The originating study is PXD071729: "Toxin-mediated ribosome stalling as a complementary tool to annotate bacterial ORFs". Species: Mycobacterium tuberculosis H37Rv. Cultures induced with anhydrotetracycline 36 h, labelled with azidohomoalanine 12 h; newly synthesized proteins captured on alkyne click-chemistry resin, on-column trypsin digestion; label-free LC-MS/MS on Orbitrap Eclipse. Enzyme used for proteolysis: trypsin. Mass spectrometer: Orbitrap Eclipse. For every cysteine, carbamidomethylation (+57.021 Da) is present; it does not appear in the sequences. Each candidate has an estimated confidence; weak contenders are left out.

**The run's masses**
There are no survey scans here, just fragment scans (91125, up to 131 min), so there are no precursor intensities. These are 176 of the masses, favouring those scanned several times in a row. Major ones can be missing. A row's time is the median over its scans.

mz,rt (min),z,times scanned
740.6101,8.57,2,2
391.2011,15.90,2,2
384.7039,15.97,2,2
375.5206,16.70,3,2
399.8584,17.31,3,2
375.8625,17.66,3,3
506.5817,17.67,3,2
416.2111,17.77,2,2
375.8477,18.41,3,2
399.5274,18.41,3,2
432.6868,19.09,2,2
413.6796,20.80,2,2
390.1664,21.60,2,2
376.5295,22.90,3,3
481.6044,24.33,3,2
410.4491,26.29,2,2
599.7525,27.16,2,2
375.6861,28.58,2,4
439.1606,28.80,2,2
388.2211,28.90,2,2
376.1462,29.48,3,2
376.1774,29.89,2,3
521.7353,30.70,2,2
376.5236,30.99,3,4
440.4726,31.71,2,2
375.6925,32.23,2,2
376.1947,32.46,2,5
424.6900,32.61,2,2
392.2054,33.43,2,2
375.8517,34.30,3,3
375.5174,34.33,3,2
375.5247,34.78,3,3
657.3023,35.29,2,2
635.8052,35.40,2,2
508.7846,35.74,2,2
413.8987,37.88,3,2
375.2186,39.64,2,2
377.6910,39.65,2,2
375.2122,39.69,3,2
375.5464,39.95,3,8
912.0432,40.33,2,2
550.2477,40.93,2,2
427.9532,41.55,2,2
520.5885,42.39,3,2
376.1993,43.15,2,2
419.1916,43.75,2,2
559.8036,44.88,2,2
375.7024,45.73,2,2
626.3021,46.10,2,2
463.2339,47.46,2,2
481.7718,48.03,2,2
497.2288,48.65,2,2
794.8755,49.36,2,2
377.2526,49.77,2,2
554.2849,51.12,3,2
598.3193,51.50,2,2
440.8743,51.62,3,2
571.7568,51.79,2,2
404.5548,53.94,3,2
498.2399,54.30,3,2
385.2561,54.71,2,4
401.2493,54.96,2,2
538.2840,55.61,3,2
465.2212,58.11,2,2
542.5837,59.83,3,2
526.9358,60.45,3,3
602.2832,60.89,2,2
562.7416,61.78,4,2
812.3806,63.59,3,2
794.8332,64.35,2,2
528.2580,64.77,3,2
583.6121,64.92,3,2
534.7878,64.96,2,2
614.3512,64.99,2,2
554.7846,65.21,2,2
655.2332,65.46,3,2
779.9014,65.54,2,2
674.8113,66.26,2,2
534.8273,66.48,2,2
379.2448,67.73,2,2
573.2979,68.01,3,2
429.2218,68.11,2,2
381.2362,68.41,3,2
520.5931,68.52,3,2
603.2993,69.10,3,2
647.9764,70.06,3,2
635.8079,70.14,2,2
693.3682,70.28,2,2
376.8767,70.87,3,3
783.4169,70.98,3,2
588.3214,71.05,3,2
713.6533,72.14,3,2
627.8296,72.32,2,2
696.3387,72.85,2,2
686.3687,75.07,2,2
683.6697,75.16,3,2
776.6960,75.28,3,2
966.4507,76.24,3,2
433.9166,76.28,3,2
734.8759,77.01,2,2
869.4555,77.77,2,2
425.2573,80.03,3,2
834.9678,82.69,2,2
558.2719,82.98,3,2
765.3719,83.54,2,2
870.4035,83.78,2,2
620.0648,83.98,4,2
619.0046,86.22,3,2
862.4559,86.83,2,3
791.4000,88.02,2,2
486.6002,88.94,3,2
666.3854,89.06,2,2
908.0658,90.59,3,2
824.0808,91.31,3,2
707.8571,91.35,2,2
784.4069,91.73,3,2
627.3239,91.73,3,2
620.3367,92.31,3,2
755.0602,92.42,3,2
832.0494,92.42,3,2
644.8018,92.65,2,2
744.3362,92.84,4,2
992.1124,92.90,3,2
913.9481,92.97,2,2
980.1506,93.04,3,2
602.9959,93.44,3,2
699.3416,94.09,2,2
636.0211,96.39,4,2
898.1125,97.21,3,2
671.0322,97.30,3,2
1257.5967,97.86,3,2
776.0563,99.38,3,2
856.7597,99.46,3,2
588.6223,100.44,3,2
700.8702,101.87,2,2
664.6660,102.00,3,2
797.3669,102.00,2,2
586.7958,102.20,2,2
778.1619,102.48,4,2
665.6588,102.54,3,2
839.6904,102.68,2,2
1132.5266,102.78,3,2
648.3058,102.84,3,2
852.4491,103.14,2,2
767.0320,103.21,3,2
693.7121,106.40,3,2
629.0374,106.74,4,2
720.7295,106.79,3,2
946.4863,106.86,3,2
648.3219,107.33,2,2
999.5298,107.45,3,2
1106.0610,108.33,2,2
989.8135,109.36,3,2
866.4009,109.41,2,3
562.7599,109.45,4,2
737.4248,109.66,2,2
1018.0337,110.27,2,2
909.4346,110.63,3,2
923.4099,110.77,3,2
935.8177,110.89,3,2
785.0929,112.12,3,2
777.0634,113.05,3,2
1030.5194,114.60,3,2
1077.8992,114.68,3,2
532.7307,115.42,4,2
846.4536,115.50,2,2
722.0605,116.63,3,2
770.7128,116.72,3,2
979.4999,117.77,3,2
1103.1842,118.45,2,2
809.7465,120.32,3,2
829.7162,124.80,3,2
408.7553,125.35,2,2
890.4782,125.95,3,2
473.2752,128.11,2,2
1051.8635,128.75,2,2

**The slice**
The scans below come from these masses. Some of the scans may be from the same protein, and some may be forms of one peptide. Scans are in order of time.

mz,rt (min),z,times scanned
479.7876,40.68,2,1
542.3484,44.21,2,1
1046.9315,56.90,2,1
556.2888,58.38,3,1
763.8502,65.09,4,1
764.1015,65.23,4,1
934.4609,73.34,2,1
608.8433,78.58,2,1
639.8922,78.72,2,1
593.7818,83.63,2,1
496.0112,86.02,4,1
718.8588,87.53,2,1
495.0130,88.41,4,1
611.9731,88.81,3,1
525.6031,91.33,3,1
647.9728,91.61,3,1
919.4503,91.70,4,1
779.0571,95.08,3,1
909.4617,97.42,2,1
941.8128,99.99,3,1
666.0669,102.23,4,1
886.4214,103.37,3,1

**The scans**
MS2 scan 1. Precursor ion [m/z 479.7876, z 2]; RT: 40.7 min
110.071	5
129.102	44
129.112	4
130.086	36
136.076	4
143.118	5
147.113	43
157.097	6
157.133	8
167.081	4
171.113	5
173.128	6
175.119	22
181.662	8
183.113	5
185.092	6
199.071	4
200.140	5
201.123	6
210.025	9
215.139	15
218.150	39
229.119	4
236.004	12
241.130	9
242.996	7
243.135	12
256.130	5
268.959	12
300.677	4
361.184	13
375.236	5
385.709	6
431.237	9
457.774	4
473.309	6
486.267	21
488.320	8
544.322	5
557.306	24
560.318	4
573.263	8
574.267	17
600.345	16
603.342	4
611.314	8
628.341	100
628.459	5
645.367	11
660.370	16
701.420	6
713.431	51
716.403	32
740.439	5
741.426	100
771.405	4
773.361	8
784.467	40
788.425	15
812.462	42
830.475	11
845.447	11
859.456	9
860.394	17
Fragment ions: y1 +K = 147.11; y2 +A = 218.15; y5 +AAL = 473.31; y7 +LD = 701.42; b4 = 486.27; b5 +A = 557.31; b6 +A = 628.34; b7 +L = 741.43; b8 +A = 812.46; y1-H2O = 129.10; y1-NH3 = 130.09; y2-H2O = 200.14; y2-NH3 = 201.12; b2-NH3 = 241.13; b6-NH3 = 611.31; a6 = 600.35; a7 = 713.43; a8 = 784.47; int LD = 229.12; Imm-R = 129.11
First choice: TRLDAALAK - secure, 99%
Protein: Phospho-2-dehydro-3-deoxyheptonate aldolase AroG (aroG, O53512)
Likely also present: IEATIANAR (2+), giving y1 = 175.12; b2 = 243.14; y4 = 431.24; y5 = 544.32; y6 = 645.37; y7 = 716.40; y8 = 845.45

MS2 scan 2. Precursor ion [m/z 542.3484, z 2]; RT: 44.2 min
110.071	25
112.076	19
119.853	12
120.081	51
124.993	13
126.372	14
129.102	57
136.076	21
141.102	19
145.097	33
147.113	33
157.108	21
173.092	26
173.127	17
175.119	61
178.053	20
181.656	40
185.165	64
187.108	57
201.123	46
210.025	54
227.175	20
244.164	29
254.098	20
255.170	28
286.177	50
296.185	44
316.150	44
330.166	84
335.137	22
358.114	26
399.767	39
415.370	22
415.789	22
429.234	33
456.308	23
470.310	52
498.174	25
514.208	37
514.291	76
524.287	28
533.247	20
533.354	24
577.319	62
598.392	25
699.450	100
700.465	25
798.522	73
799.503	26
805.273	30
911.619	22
Fragment ions: y1 +R = 175.12; y4 +PVV = 470.31; y6 +TK = 699.45; y7 +V = 798.52; y7++ = 399.77; y8 +L = 911.62; y8++ = 456.31; b2 +TA = 173.09; b3 +L = 286.18; y1-H2O = 157.11; a2 = 145.10
First choice: TALVTKPVVR - secure, 99%
Protein: Protein translocase subunit SecE (secE, P9WGN7)

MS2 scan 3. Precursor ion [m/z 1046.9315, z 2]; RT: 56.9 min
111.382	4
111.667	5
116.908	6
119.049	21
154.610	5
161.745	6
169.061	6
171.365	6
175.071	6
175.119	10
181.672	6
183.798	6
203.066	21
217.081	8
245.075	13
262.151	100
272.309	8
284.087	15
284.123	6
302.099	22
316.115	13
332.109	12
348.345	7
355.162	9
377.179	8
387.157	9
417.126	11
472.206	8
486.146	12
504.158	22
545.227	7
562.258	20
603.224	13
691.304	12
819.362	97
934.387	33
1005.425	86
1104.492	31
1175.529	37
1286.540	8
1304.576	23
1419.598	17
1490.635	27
Fragment ions: y1 +R = 175.12; y2 +S = 262.15; y3 +D = 377.18; y5 +NA = 562.26; y6 +E = 691.30; y8 +GA = 819.36; y9 +D = 934.39; y10 +A = 1005.43; y11 +V = 1104.49; y12 +A = 1175.53; y13 +E = 1304.58; y14 +D = 1419.60; y15 +A = 1490.64; b2 +SD = 203.07; b3 +E = 332.11; b5 +GD = 504.16; b6 +V = 603.22; y5-NH3 = 545.23; b5-H2O = 486.15; a2 = 175.07; int DE-CO = 217.08; int DE = 245.08; int DEG-H2O = 284.09; int DEG = 302.10; int ADE = 316.12; int DEGD = 417.13
First choice: SDEGDVADEAVADGAENADSR - secure, 99%
Protein: Protein translocase subunit SecE (secE, P9WGN7)

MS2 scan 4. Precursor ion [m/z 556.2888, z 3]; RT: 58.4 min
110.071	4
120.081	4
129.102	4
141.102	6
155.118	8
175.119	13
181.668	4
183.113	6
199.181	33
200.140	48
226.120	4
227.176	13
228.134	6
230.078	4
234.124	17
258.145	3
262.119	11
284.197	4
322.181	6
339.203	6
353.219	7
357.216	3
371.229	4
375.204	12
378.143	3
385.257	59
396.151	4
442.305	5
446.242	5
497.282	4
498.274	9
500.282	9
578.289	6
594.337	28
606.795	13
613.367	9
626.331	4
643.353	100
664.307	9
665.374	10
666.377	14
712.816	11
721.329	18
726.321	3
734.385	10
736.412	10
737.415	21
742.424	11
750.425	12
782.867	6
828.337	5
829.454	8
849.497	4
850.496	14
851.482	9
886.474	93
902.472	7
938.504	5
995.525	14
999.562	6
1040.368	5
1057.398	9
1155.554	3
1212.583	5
Fragment ions: y1 +R = 175.12; y6 = 734.39; y8 +PA = 902.47; b3 +EEH = 396.15; b3-H2O = 378.14; Imm-H = 110.07; Imm-F = 120.08
First choice: EEHIAGKPAPDSFLR - probable, 90%
Protein: Beta-phosphoglucomutase (Rv3400, P9WKZ7)
Likely also present: NINDGCGSTHLDPLR (3+), giving b2 = 228.13; y3 = 385.26; y4 = 500.28; y5 = 613.37; y6 = 750.43; y8 = 938.50; y9 = 995.53; y10 = 1155.55; y11 = 1212.58

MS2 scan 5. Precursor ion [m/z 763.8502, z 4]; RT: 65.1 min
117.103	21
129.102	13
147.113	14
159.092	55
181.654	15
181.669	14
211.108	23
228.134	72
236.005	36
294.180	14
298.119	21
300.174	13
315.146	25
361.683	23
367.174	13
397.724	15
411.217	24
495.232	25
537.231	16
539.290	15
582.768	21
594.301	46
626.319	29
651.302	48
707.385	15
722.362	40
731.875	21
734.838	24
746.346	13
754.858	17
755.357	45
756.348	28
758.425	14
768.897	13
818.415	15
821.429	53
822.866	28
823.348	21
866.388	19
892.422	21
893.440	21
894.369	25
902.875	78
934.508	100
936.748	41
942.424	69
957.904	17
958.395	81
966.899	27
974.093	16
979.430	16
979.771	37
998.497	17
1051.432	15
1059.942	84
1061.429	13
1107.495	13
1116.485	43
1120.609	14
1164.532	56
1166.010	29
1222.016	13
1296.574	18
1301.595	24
Fragment ions: y1 +K = 147.11; y2 +F = 294.18; y5 +STG = 539.29; y6 +S = 626.32; y7 +E = 755.36; y8 +H = 892.42; y10 +NT = 1107.50; y11 +G = 1164.53; y11++ = 582.77; y12 +H = 1301.60; y12++ = 651.30; y15++ +DPM = 822.87; y16++ +C = 902.88; y17++ +Q = 966.90; y18++ +W = 1059.94; y19++ +I = 1116.49; y20++ +V = 1166.01; y25+++ = 942.42; b2 +VQ = 228.13; b6 = 594.30; b7 +Q = 722.36; b7++ = 361.68; b8 +V = 821.43; b8++ = 411.22; b9 +I = 934.51; b10 +W = 1120.61; y1-H2O = 129.10; y14-H2O++ = 756.35; y16-NH3++ = 894.37; y17-H2O++ = 957.90; y17-NH3++ = 958.40; y18-NH3++ = 1051.43; b2-NH3 = 211.11; int WQ = 315.15; int ATGH = 367.17; Imm-W = 159.09
First choice: VQATGHQVIWQCDPMHGNTHESSTGFK - secure, 99%
Protein: Phospho-2-dehydro-3-deoxyheptonate aldolase AroG (aroG, O53512)

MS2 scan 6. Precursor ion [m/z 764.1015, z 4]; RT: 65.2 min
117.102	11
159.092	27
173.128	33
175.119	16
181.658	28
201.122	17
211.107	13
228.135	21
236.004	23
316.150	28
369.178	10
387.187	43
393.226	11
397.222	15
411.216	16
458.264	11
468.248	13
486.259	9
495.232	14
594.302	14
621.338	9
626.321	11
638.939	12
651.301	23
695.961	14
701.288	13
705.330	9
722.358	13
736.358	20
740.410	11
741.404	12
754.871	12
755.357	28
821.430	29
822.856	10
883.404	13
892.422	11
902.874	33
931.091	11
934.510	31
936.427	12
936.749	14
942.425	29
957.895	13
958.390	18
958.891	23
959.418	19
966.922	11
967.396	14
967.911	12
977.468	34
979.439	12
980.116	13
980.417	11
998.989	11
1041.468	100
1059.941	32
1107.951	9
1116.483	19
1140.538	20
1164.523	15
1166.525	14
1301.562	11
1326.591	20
Fragment ions: y6 = 626.32; y7 +E = 755.36; y8 +H = 892.42; y11 +GNT = 1164.52; y12++ +H = 651.30; y15++ +DPM = 822.86; y16++ +C = 902.87; y18++ +WQ = 1059.94; y19++ +I = 1116.48; y25+++ = 942.43; b2 +VQ = 228.14; b6 = 594.30; b7 +Q = 722.36; b8 +V = 821.43; b8++ = 411.22; b9 +I = 934.51; y7-H2O++ = 369.18; y17-H2O++ = 957.90; y17-NH3++ = 958.39; b2-NH3 = 211.11; b7-NH3 = 705.33; b16-NH3++ = 936.43; Imm-W = 159.09; y17-NH3++ iso1 = 958.89
First choice: VQATGHQVIWQCDPMHGNTHESSTGFK at M+1 - probable, 90%
Protein: Phospho-2-dehydro-3-deoxyheptonate aldolase AroG (aroG, O53512)

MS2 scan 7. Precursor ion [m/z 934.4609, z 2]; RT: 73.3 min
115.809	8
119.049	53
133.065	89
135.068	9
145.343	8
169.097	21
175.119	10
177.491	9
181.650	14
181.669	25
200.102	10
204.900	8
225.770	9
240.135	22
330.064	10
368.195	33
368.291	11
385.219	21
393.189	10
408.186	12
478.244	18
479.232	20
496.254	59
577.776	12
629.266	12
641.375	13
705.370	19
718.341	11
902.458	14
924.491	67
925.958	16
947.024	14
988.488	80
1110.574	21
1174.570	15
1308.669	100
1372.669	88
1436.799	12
Fragment ions: y1 +R = 175.12; y3 +AM[Oxidation] = 393.19; y6 +QAL = 705.37; y9 +PAD = 988.49; y10 +W = 1174.57; y12 +PT = 1372.67; b2 +PA = 169.10; b3 +A = 240.14; b4 +Q = 368.20; b5 +Q = 496.25; y6-CH4SO = 641.38; y9-CH4SO = 924.49; y10-CH4SO = 1110.57; y12-CH4SO = 1308.67; b5-H2O = 478.24; b5-NH3 = 479.23; precursor-CH4SO++ = 902.46; precursor-NH3++ = 925.96; int AQ = 200.10
First choice: PAAQQPTWPADQALAM[Oxidation]R - secure, 99%
Protein: Phospho-2-dehydro-3-deoxyheptonate aldolase AroG (aroG, O53512)

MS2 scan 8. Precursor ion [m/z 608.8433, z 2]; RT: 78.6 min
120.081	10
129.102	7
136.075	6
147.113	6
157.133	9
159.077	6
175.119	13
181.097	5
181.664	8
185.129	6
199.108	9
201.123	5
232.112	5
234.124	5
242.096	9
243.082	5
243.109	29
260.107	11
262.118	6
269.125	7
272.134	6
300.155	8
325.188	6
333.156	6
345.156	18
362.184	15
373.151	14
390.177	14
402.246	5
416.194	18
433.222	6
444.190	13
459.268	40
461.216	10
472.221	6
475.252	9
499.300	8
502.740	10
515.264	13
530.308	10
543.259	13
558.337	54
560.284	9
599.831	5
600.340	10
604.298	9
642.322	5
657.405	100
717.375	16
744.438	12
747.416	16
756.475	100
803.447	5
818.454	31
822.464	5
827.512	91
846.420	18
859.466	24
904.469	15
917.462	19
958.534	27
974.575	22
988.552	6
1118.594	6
Fragment ions: y1 +R = 175.12; y3 +IN = 402.25; y4 +G = 459.27; y5 +V = 558.34; y6 +V = 657.41; y7 +V = 756.48; y8 +A = 827.51; y9 +F = 974.58; b3 +AGN = 243.11; b4 +F = 390.18; b5 +A = 461.22; b6 +V = 560.28; y2-NH3 = 272.13; b4-NH3 = 373.15; b5-NH3 = 444.19; b6-NH3 = 543.26; b7-NH3 = 642.32; a4 = 362.18; a5 = 433.22; int NF-CO = 234.12; int NF = 262.12; int NFA = 333.16; Imm-F = 120.08
First choice: AGNFAVVVGINR - secure, 99%
Protein: Beta-phosphoglucomutase (Rv3400, P9WKZ7)

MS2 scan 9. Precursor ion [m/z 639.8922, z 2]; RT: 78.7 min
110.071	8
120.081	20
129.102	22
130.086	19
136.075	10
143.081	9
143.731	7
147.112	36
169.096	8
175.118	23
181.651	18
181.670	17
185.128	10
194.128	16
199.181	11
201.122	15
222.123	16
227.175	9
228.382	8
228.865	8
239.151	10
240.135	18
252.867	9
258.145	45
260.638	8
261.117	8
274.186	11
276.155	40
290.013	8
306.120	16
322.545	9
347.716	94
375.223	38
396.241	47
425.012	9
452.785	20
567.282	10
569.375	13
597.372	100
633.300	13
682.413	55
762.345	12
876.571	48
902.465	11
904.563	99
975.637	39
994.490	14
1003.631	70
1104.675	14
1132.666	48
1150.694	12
Fragment ions: y1 +K = 147.11; y2 +E = 276.16; y3 +V = 375.22; y6 +PPI = 682.41; b5 = 597.37; b6++ +P = 347.72; b7++ +P = 396.24; b8 +I = 904.56; b8++ = 452.79; b9 +V = 1003.63; b10 +E = 1132.67; y1-H2O = 129.10; y1-NH3 = 130.09; y2-H2O = 258.15; b2-NH3 = 239.15; a5 = 569.38; a8 = 876.57; a9 = 975.64; a10 = 1104.68; int LL-CO = 199.18; int LL = 227.18
First choice: VRDLLPPIVEK - secure, 99%
Protein: Phospho-2-dehydro-3-deoxyheptonate aldolase AroG (aroG, O53512)

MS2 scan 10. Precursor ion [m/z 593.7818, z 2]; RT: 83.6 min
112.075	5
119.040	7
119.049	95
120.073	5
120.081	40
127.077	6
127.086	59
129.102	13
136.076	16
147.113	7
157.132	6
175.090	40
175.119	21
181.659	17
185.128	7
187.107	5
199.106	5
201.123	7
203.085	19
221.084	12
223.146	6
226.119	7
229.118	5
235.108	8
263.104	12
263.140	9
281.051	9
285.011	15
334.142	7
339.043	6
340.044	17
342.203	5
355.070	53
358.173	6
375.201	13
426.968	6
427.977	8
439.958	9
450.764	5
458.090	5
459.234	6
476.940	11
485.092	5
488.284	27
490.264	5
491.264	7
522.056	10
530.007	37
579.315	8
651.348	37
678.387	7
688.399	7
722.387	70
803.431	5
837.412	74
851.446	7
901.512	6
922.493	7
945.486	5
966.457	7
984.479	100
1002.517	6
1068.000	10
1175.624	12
Fragment ions: y1 +R = 175.12; y3 +AE = 375.20; y4 +L = 488.28; y5 +Y = 651.35; y6 +A = 722.39; y7 +D = 837.41; y8 +F = 984.48; b2 +AM = 203.09; y3-NH3 = 358.17; y8-H2O = 966.46; a2 = 175.09; int LA-CO = 157.13; int LA = 185.13; int AY = 235.11; int FD = 263.10; int FDA = 334.14; Imm-F = 120.08; Imm-Y = 136.08
First choice: AMFDAYLAER - secure, 99%
Protein: Beta-phosphoglucomutase (Rv3400, P9WKZ7)

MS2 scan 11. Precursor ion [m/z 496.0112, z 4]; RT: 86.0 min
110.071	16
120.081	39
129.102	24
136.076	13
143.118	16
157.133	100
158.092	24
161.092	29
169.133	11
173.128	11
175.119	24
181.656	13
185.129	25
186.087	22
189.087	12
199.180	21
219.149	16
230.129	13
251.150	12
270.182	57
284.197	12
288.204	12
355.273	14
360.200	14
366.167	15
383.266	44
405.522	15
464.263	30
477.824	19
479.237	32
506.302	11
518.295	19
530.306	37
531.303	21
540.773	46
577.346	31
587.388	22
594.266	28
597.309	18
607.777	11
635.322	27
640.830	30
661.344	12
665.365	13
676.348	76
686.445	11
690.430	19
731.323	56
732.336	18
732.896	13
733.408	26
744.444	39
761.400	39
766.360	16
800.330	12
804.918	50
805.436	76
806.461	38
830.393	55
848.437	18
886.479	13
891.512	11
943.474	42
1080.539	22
Fragment ions: y1 +R = 175.12; y3 +W[Trp->Kynurenin]N = 479.24; y4 +D = 594.27; y5 +H = 731.32; y5++ = 366.17; y6 +V = 830.39; y7 +L = 943.47; y8 +H = 1080.54; y8++ = 540.77; y9++ +L = 597.31; y10++ +S = 640.83; y11++ +A = 676.35; y12++ +L = 732.90; y13++ +G = 761.40; y14++ +S = 804.92; y15++ +S = 848.44; b2 +AL = 185.13; y1-NH3 = 158.09; a2 = 157.13; int TS-CO = 161.09; int TS = 189.09; int LH = 251.15; Imm-H = 110.07
First choice: ALTSSGLASLHLVHDW[Trp->Kynurenin]NR - probable, 90%
Protein: Phospho-2-dehydro-3-deoxyheptonate aldolase AroG (aroG, O53512)

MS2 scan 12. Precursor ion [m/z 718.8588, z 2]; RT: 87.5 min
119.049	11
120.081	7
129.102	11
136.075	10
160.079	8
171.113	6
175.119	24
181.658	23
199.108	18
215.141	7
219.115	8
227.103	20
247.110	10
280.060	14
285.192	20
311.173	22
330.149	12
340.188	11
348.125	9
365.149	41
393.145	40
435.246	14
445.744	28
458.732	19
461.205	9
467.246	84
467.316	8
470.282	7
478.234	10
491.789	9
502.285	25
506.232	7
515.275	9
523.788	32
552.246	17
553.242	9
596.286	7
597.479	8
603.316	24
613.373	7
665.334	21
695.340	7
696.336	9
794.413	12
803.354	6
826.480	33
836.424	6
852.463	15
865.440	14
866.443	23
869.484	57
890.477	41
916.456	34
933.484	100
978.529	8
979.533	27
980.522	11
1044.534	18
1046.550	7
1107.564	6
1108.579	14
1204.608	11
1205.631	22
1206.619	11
Fragment ions: y1 +R = 175.12; y5 = 695.34; y6 +V = 794.41; y7 +A = 865.44; y8 +L = 978.53; y9 +E = 1107.56; y10 +P = 1204.61; b3 +MTP = 330.15; Imm-Y = 136.08
First choice: MTPELAVEYVER - probable, 90%
Protein: Phospho-2-dehydro-3-deoxyheptonate aldolase AroG (aroG, O53512)

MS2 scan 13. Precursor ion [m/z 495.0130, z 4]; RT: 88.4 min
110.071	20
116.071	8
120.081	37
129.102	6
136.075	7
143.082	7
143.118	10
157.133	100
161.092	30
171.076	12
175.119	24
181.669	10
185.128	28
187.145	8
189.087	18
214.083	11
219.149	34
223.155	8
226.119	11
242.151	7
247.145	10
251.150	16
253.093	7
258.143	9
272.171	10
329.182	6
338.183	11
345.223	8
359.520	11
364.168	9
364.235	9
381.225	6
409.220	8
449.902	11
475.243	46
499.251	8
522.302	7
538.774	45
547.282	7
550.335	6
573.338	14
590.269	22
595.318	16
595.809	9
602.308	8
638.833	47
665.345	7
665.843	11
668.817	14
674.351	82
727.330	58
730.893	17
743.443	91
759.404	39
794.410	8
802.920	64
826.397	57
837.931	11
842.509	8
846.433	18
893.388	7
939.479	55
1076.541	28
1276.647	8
Relative to scan 11, this peptide measures about 3.99 Da lighter. The peaks in common include scan 11's b2 and y1. Shifted by that mass, divided by the ion's charge: that scan's y3 to 475.24, y4 to 590.27, y5 to 727.33, y5++ to 364.17, y6 to 826.40.
Fragment ions: y1 +R = 175.12; y3 +WN = 475.24; y4 +D = 590.27; y5 +H = 727.33; y5++ = 364.17; y6 +V = 826.40; y7 +L = 939.48; y8 +H = 1076.54; y8++ = 538.77; y8+++ = 359.52; y9++ +L = 595.32; y10 +S = 1276.65; y10++ = 638.83; y11++ +A = 674.35; y11+++ = 449.90; y12++ +L = 730.89; y13++ +G = 759.40; y14++ +S = 802.92; y15++ +S = 846.43; b2 +AL = 185.13; y11-H2O++ = 665.35; y11-NH3++ = 665.84; y14-NH3++ = 794.41; b6-H2O = 499.25; a2 = 157.13; int TS-CO = 161.09; int TS-H2O = 171.08; int TS = 189.09; int LH-CO = 223.16; int GLA = 242.15; int LH = 251.15; int HD = 253.09; int SGL = 258.14; int SGLA = 329.18; int SLH = 338.18; int LHL = 364.24; int ASLH = 409.22; Imm-H = 110.07
First choice: ALTSSGLASLHLVHDWNR - secure, 99%
Protein: Phospho-2-dehydro-3-deoxyheptonate aldolase AroG (aroG, O53512)

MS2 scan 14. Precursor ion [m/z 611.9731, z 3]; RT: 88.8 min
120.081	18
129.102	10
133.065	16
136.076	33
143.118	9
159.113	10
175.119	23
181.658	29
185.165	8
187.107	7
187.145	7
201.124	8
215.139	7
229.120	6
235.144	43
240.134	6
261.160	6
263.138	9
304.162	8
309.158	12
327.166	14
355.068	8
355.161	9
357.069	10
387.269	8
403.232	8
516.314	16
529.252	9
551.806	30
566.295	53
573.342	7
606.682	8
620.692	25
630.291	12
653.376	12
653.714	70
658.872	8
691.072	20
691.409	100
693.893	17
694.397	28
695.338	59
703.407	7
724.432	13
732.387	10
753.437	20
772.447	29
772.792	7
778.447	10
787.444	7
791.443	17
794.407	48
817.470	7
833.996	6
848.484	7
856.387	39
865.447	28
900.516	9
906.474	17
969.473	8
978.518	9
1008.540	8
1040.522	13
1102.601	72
Relative to scan 12, the neutral mass is about 397.19 Da heavier. The peaks in common include scan 12's y1, y5, y6, y7 and y8.
Fragment ions: y1 +R = 175.12; y2 +E = 304.16; y3 +V = 403.23; y4 +Y = 566.30; y5 +E = 695.34; y6 +V = 794.41; y7 +A = 865.45; y8 +L = 978.52; b5 = 529.25; b6 +T = 630.29; b8 +PE = 856.39; b9 +L = 969.47; b10 +A = 1040.52; a2 = 143.12; Imm-Y = 136.08
First choice: LGPNM[Oxidation]TPELAVEYVER - secure, 99%
Protein: Phospho-2-dehydro-3-deoxyheptonate aldolase AroG (aroG, O53512)

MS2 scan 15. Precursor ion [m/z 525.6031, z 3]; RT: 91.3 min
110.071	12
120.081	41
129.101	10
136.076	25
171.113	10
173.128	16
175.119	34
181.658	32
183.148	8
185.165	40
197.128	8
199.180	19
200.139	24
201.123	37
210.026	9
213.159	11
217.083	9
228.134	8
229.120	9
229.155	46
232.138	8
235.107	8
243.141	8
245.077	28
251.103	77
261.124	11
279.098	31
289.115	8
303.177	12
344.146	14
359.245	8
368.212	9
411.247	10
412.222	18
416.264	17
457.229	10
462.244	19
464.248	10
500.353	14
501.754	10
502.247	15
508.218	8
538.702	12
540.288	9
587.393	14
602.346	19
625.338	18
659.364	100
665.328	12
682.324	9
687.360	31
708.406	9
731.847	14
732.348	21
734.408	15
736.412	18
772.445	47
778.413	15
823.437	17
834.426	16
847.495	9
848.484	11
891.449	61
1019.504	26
Fragment ions: y1 +R = 175.12; y3 +VH = 411.25; y4 +E = 540.29; y5 +F = 687.36; y6 +F = 834.43; y7 +G = 891.45; y8 +Q = 1019.50; b2 +IV = 213.16; b4 +DE = 457.23; a2 = 185.17; int VDE = 344.15; Imm-H = 110.07; Imm-F = 120.08
First choice: IVDEVQGFFEVHR - secure, 99%
Protein: Phospho-2-dehydro-3-deoxyheptonate aldolase AroG (aroG, O53512)

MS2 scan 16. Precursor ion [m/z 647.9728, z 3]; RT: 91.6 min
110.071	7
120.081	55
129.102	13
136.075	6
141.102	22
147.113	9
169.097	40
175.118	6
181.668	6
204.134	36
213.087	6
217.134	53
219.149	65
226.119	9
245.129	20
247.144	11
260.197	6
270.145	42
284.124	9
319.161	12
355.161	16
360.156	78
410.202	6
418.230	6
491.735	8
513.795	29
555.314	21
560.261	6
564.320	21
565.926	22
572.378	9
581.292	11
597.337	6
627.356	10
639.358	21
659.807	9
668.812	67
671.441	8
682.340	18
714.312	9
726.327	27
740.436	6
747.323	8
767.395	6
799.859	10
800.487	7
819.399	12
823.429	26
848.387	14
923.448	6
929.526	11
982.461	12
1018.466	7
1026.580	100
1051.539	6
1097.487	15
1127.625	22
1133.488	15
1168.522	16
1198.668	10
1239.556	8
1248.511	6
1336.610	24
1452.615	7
Fragment ions: y1 +K = 147.11; y2 +G = 204.13; y3 +D = 319.16; y4 +V = 418.23; y5 +Y = 581.29; y6 +T = 682.34; y7 +H = 819.40; y7++ = 410.20; y8 +Y = 982.46; y8++ = 491.74; y9 +D = 1097.49; y10 +A = 1168.52; y11 +A = 1239.56; y12 +P = 1336.61; y12++ = 668.81; y13++ +D = 726.33; y14++ +F = 799.86; y15++ +P = 848.39; y15+++ = 565.93; b2 +FV = 247.14; y1-H2O = 129.10; y12-H2O++ = 659.81; a2 = 219.15; int DPA = 284.12; int DPAA = 355.16; int PFD = 360.16; Imm-H = 110.07; Imm-F = 120.08; Imm-Y = 136.08
First choice: FVPFDPAADYHTYVDGK - secure, 99%
Protein: Beta-phosphoglucomutase (Rv3400, P9WKZ7)

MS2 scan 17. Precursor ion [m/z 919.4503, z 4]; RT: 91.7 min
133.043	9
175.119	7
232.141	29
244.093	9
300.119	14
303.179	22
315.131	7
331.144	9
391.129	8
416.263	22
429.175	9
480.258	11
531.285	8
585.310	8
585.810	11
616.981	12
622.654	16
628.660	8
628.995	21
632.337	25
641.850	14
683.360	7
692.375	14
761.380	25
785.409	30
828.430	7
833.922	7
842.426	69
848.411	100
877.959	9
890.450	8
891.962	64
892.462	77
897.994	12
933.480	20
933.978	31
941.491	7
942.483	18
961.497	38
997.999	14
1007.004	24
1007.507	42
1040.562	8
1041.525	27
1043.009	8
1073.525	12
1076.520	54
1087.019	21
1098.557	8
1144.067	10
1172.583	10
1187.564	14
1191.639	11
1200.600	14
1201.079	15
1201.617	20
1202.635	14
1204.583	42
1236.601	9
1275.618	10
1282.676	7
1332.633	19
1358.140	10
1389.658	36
Fragment ions: y1 +R = 175.12; y2 +G = 232.14; y3 +A = 303.18; y4 +L = 416.26; y5 +D = 531.29; y6 +T = 632.34; y7 +E = 761.38; y8 +S = 848.41; y9 +I = 961.50; y10 +D = 1076.52; y11 +Q = 1204.58; y12 +A = 1275.62; y13 +G = 1332.63; y14 +G = 1389.66; b5 = 480.26; b10 = 941.49; b11 +V = 1040.56; b12++ +E = 585.31; b13 +I = 1282.68; b13++ = 641.85; b14++ +T = 692.38; b16++ +GE = 785.41; b17++ +N = 842.43; b18++ +V = 891.96; b19++ +T = 942.48; b19+++ = 628.66; b20++ +E = 1007.00; b21++ +C = 1087.02; b24++ +LGG = 1200.60; y11-NH3 = 1187.56; b14-H2O++ = 683.36; b17-NH3++ = 833.92; b19-H2O++ = 933.48; b19-NH3++ = 933.98; b20-H2O++ = 998.00; int EN = 244.09; int AQD = 315.13; int CLG = 331.14; int TEC = 391.13; Imm-C(cam) = 133.04; b12++ iso1 = 585.81; b18++ iso1 = 892.46; b20++ iso1 = 1007.51
First choice: ALGTHPGGIHVEITGENVTECLGGAQDISETDLAGR - secure, 99%
Protein: Phospho-2-dehydro-3-deoxyheptonate aldolase AroG (aroG, O53512)

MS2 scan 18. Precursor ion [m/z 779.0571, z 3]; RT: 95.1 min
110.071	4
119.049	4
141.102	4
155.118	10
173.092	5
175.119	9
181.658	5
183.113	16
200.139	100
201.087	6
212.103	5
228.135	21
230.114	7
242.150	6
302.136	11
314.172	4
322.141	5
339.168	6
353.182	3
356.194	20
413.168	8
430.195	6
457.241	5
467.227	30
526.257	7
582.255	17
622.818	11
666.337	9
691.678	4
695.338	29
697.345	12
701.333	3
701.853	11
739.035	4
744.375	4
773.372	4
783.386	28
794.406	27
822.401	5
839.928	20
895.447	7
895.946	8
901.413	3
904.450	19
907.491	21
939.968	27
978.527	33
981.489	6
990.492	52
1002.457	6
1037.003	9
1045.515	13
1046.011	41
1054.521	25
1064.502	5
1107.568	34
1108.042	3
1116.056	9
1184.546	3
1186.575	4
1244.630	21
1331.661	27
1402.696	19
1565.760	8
Fragment ions: y1 +R = 175.12; y3 +YE = 467.23; y4 +D = 582.26; y5 +L = 695.34; y6 +V = 794.41; y7 +L = 907.49; y8 +A = 978.53; y9 +E = 1107.57; y10 +H = 1244.63; y10++ = 622.82; y11 +S = 1331.66; y11++ = 666.34; y12 +A = 1402.70; y12++ = 701.85; y13 +Y = 1565.76; y13++ = 783.39; y14++ +I = 839.93; y15++ +E = 904.45; y16++ +A = 939.97; y17++ +T = 990.49; y18++ +Q = 1054.52; b2 +NL = 228.14; b3 +Q = 356.19; b4 +T = 457.24; y15-H2O++ = 895.45; y17-H2O++ = 981.49; y18-H2O++ = 1045.52; y18-NH3++ = 1046.01; b3-NH3 = 339.17; a2 = 200.14; int TA = 173.09; int AE = 201.09; int QT-H2O = 212.10; int QT = 230.11; int LQ = 242.15; int TAE = 302.14; int AEI = 314.17; int YAS = 322.14; int QTAE = 430.20; Imm-H = 110.07; y15-H2O++ iso1 = 895.95
First choice: NLQTAEIYASHEALVLDYER - secure, 99%
Protein: Phospho-2-dehydro-3-deoxyheptonate aldolase AroG (aroG, O53512)

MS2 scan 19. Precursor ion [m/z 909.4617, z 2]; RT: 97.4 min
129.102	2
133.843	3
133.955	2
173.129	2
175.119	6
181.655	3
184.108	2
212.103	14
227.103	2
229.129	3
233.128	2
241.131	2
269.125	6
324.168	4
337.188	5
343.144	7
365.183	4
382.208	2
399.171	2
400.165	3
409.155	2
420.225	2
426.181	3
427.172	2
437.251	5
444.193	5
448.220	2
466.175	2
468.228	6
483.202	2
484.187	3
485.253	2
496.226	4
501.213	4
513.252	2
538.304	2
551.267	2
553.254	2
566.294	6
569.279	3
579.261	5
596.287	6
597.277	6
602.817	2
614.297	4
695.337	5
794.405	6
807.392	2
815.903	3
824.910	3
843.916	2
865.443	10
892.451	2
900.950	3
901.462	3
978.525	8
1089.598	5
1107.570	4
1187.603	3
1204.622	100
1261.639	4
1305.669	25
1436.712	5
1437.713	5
Relative to scan 14, the neutral mass is about 15.99 Da lighter. Recurring here: scan 14's y1, y4, y5, y6, y7 and y8. Moved by the same mass: that scan's b5 to 513.25, b6 to 614.30.
Fragment ions: y1 +R = 175.12; y4 +YVE = 566.29; y5 +E = 695.34; y6 +V = 794.41; y7 +A = 865.44; y8 +L = 978.53; y9 +E = 1107.57; y10 +P = 1204.62; y10++ = 602.82; y11 +T = 1305.67; y12 +M = 1436.71; b4 = 382.21; b5 +M = 513.25; b6 +T = 614.30; y10-NH3 = 1187.60; y15-H2O++ = 843.92; b4-NH3 = 365.18; b5-NH3 = 496.23; b6-H2O = 596.29; b6-NH3 = 597.28; a5 = 485.25; precursor-NH3++ = 900.95; int PN-CO = 184.11; int PN = 212.10; int PE = 227.10; int GPN = 269.13; int PNM = 343.14; int GPNM = 400.17; int PNMT = 444.19; y12 iso1 = 1437.71
First choice: LGPNMTPELAVEYVER - secure, 99%
Protein: Phospho-2-dehydro-3-deoxyheptonate aldolase AroG (aroG, O53512)

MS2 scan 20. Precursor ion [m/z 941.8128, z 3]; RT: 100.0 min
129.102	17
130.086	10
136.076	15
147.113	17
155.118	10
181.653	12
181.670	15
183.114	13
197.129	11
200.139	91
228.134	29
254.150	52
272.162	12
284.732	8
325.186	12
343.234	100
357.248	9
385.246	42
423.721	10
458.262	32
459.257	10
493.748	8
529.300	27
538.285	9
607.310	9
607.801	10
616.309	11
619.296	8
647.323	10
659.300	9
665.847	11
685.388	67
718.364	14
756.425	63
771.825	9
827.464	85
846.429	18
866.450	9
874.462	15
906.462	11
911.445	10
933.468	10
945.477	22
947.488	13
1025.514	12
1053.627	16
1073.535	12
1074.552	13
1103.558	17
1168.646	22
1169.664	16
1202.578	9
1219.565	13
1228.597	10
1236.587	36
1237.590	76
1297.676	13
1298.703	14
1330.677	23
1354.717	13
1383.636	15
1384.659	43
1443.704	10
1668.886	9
Fragment ions: y14++ = 866.45; y16++ +AS = 945.48; b2 +NL = 228.13; b8 = 933.47; b11 +ASH = 1228.60; y18-H2O++ = 1074.55; b10-H2O = 1073.54; a2 = 200.14; Imm-Y = 136.08
First choice: NLQTAEIYASHEALVLDYERAM[Oxidation]LR at M+1 - uncertain, 50%; or other - uncertain, 50%
Protein: Phospho-2-dehydro-3-deoxyheptonate aldolase AroG (aroG, O53512), if the peptide is right

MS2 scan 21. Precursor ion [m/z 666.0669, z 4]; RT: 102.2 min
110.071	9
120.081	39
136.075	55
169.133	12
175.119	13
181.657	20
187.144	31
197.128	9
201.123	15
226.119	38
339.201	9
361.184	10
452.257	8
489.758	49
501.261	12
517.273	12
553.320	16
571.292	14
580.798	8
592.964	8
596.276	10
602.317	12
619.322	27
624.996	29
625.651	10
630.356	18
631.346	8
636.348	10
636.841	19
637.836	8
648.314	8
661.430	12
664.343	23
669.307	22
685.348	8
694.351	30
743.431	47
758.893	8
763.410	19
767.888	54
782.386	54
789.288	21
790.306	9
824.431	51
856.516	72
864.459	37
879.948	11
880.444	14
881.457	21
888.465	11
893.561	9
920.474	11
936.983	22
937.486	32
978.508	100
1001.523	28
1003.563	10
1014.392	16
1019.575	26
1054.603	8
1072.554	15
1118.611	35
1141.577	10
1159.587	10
Fragment ions: y1 +R = 175.12; y3 +GE = 361.18; y5 +W[Trp->Kynurenin]I = 664.34; y6 +V = 763.41; y7 +T = 864.46; y8 +H = 1001.52; y8++ = 501.26; y9 +A = 1072.55; y10 +S = 1159.59; y11++ +L = 636.84; y12++ +D = 694.35; y13++ +F = 767.89; y14++ +L = 824.43; y15++ +Q = 888.47; y16++ +P = 936.98; y16+++ = 625.00; b2 +LS = 201.12; b8 = 789.29; b10 +PQ = 1014.39; y10-H2O = 1141.58; y10-H2O++ = 571.29; y12-H2O++ = 685.35; y13-H2O++ = 758.89; y15-NH3++ = 879.95; int PQL = 339.20; Imm-H = 110.07; Imm-F = 120.08; y15-NH3++ iso1 = 880.44; y16++ iso1 = 937.49
First choice: LSDGDDGEPQLFDLSAHTVW[Trp->Kynurenin]IGER - probable, 85%; or other - outside chance, 15%
Protein: Phospho-2-dehydro-3-deoxyheptonate aldolase AroG (aroG, O53512)

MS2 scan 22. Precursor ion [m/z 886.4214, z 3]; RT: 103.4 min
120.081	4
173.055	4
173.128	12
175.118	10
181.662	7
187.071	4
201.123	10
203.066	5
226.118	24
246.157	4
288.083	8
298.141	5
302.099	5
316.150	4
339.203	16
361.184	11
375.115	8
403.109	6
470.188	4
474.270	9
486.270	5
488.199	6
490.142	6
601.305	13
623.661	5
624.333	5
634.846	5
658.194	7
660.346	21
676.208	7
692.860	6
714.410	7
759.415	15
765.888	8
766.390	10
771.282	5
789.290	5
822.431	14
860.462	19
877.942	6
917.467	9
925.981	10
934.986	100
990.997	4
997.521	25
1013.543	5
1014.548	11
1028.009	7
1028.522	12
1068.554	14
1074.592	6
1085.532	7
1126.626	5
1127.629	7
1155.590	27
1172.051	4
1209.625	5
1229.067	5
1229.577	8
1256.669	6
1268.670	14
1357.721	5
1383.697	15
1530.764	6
Compared with scan 21, the neutral mass is about 4.00 Da lighter. Recurring here: that scan's b2, b8, y1 and y3. Shifted by that mass: scan 21's y5 to 660.35, y6 to 759.42, y7 to 860.46, y8 to 997.52, y9 to 1068.55.
Fragment ions: y1 +R = 175.12; y3 +GE = 361.18; y4 +I = 474.27; y5 +W = 660.35; y6 +V = 759.42; y7 +T = 860.46; y8 +H = 997.52; y9 +A = 1068.55; y10 +S = 1155.59; y11 +L = 1268.67; y11++ = 634.85; y12 +D = 1383.70; y13 +F = 1530.76; y13++ = 765.89; y14++ +L = 822.43; y16++ +PQ = 934.99; y18++ +GE = 1028.01; y19++ +D = 1085.53; y22++ +DGD = 1229.07; b2 +LS = 201.12; b3 +D = 316.15; b5 +GD = 488.20; b8 +DGE = 789.29; y15-NH3++ = 877.94; y16-H2O++ = 925.98; y17-NH3++ = 991.00; b3-H2O = 298.14; b5-H2O = 470.19; b8-H2O = 771.28; a2 = 173.13; int DG = 173.06; int GE = 187.07; int SD = 203.07; int PQ = 226.12; int DGD = 288.08; int DGE = 302.10; int PQL = 339.20; int SDGD = 375.12; int DGDD = 403.11; int PQLF = 486.27; Imm-F = 120.08; y13++ iso1 = 766.39; y22++ iso1 = 1229.58
First choice: LSDGDDGEPQLFDLSAHTVWIGER - secure, 99%
Protein: Phospho-2-dehydro-3-deoxyheptonate aldolase AroG (aroG, O53512)

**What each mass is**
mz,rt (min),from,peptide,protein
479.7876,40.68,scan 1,TRLDAALAK,aroG
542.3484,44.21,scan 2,TALVTKPVVR,secE
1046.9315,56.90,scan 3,SDEGDVADEAVADGAENADSR,secE
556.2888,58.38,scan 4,EEHIAGKPAPDSFLR,Rv3400
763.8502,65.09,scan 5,VQATGHQVIWQCDPMHGNTHESSTGFK,aroG
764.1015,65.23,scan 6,VQATGHQVIWQCDPMHGNTHESSTGFK at M+1,aroG
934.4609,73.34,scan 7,PAAQQPTWPADQALAM[Oxidation]R,aroG
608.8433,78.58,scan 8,AGNFAVVVGINR,Rv3400
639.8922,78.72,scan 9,VRDLLPPIVEK,aroG
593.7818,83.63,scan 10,AMFDAYLAER,Rv3400
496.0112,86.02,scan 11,ALTSSGLASLHLVHDW[Trp->Kynurenin]NR,aroG
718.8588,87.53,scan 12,MTPELAVEYVER,aroG
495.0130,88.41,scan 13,ALTSSGLASLHLVHDWNR,aroG
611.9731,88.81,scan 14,LGPNM[Oxidation]TPELAVEYVER,aroG
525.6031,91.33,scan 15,IVDEVQGFFEVHR,aroG
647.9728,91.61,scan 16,FVPFDPAADYHTYVDGK,Rv3400
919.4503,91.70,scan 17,ALGTHPGGIHVEITGENVTECLGGAQDISETDLAGR,aroG
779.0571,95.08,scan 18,NLQTAEIYASHEALVLDYER,aroG
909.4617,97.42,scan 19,LGPNMTPELAVEYVER,aroG
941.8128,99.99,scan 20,NLQTAEIYASHEALVLDYERAM[Oxidation]LR at M+1 (only a guess),"aroG, if the peptide is right"
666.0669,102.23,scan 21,LSDGDDGEPQLFDLSAHTVW[Trp->Kynurenin]IGER,aroG
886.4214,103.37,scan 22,LSDGDDGEPQLFDLSAHTVWIGER,aroG

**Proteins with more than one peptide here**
- Scans 1, 5, 6, 7, 9, 11, 12, 13, 14, 15, 17, 18, 19, 21 and 22: 11 peptides of Phospho-2-dehydro-3-deoxyheptonate aldolase AroG (aroG, O53512). These scans cover residues 24-49, 185-202, 237-256, 261-284, 307-322, 343-380 and 387-435 of its 462 residues. Scan 20 may belong here too.
- Scans 2 and 3: 2 peptides of Protein translocase subunit SecE (secE, P9WGN7). These scans cover residues 2-22 and 28-37 of its 161 residues.
- Scans 4, 8, 10 and 16: 4 peptides of Beta-phosphoglucomutase (Rv3400, P9WKZ7). These scans cover residues 47-56, 64-80, 184-198 and 225-236 of its 262 residues.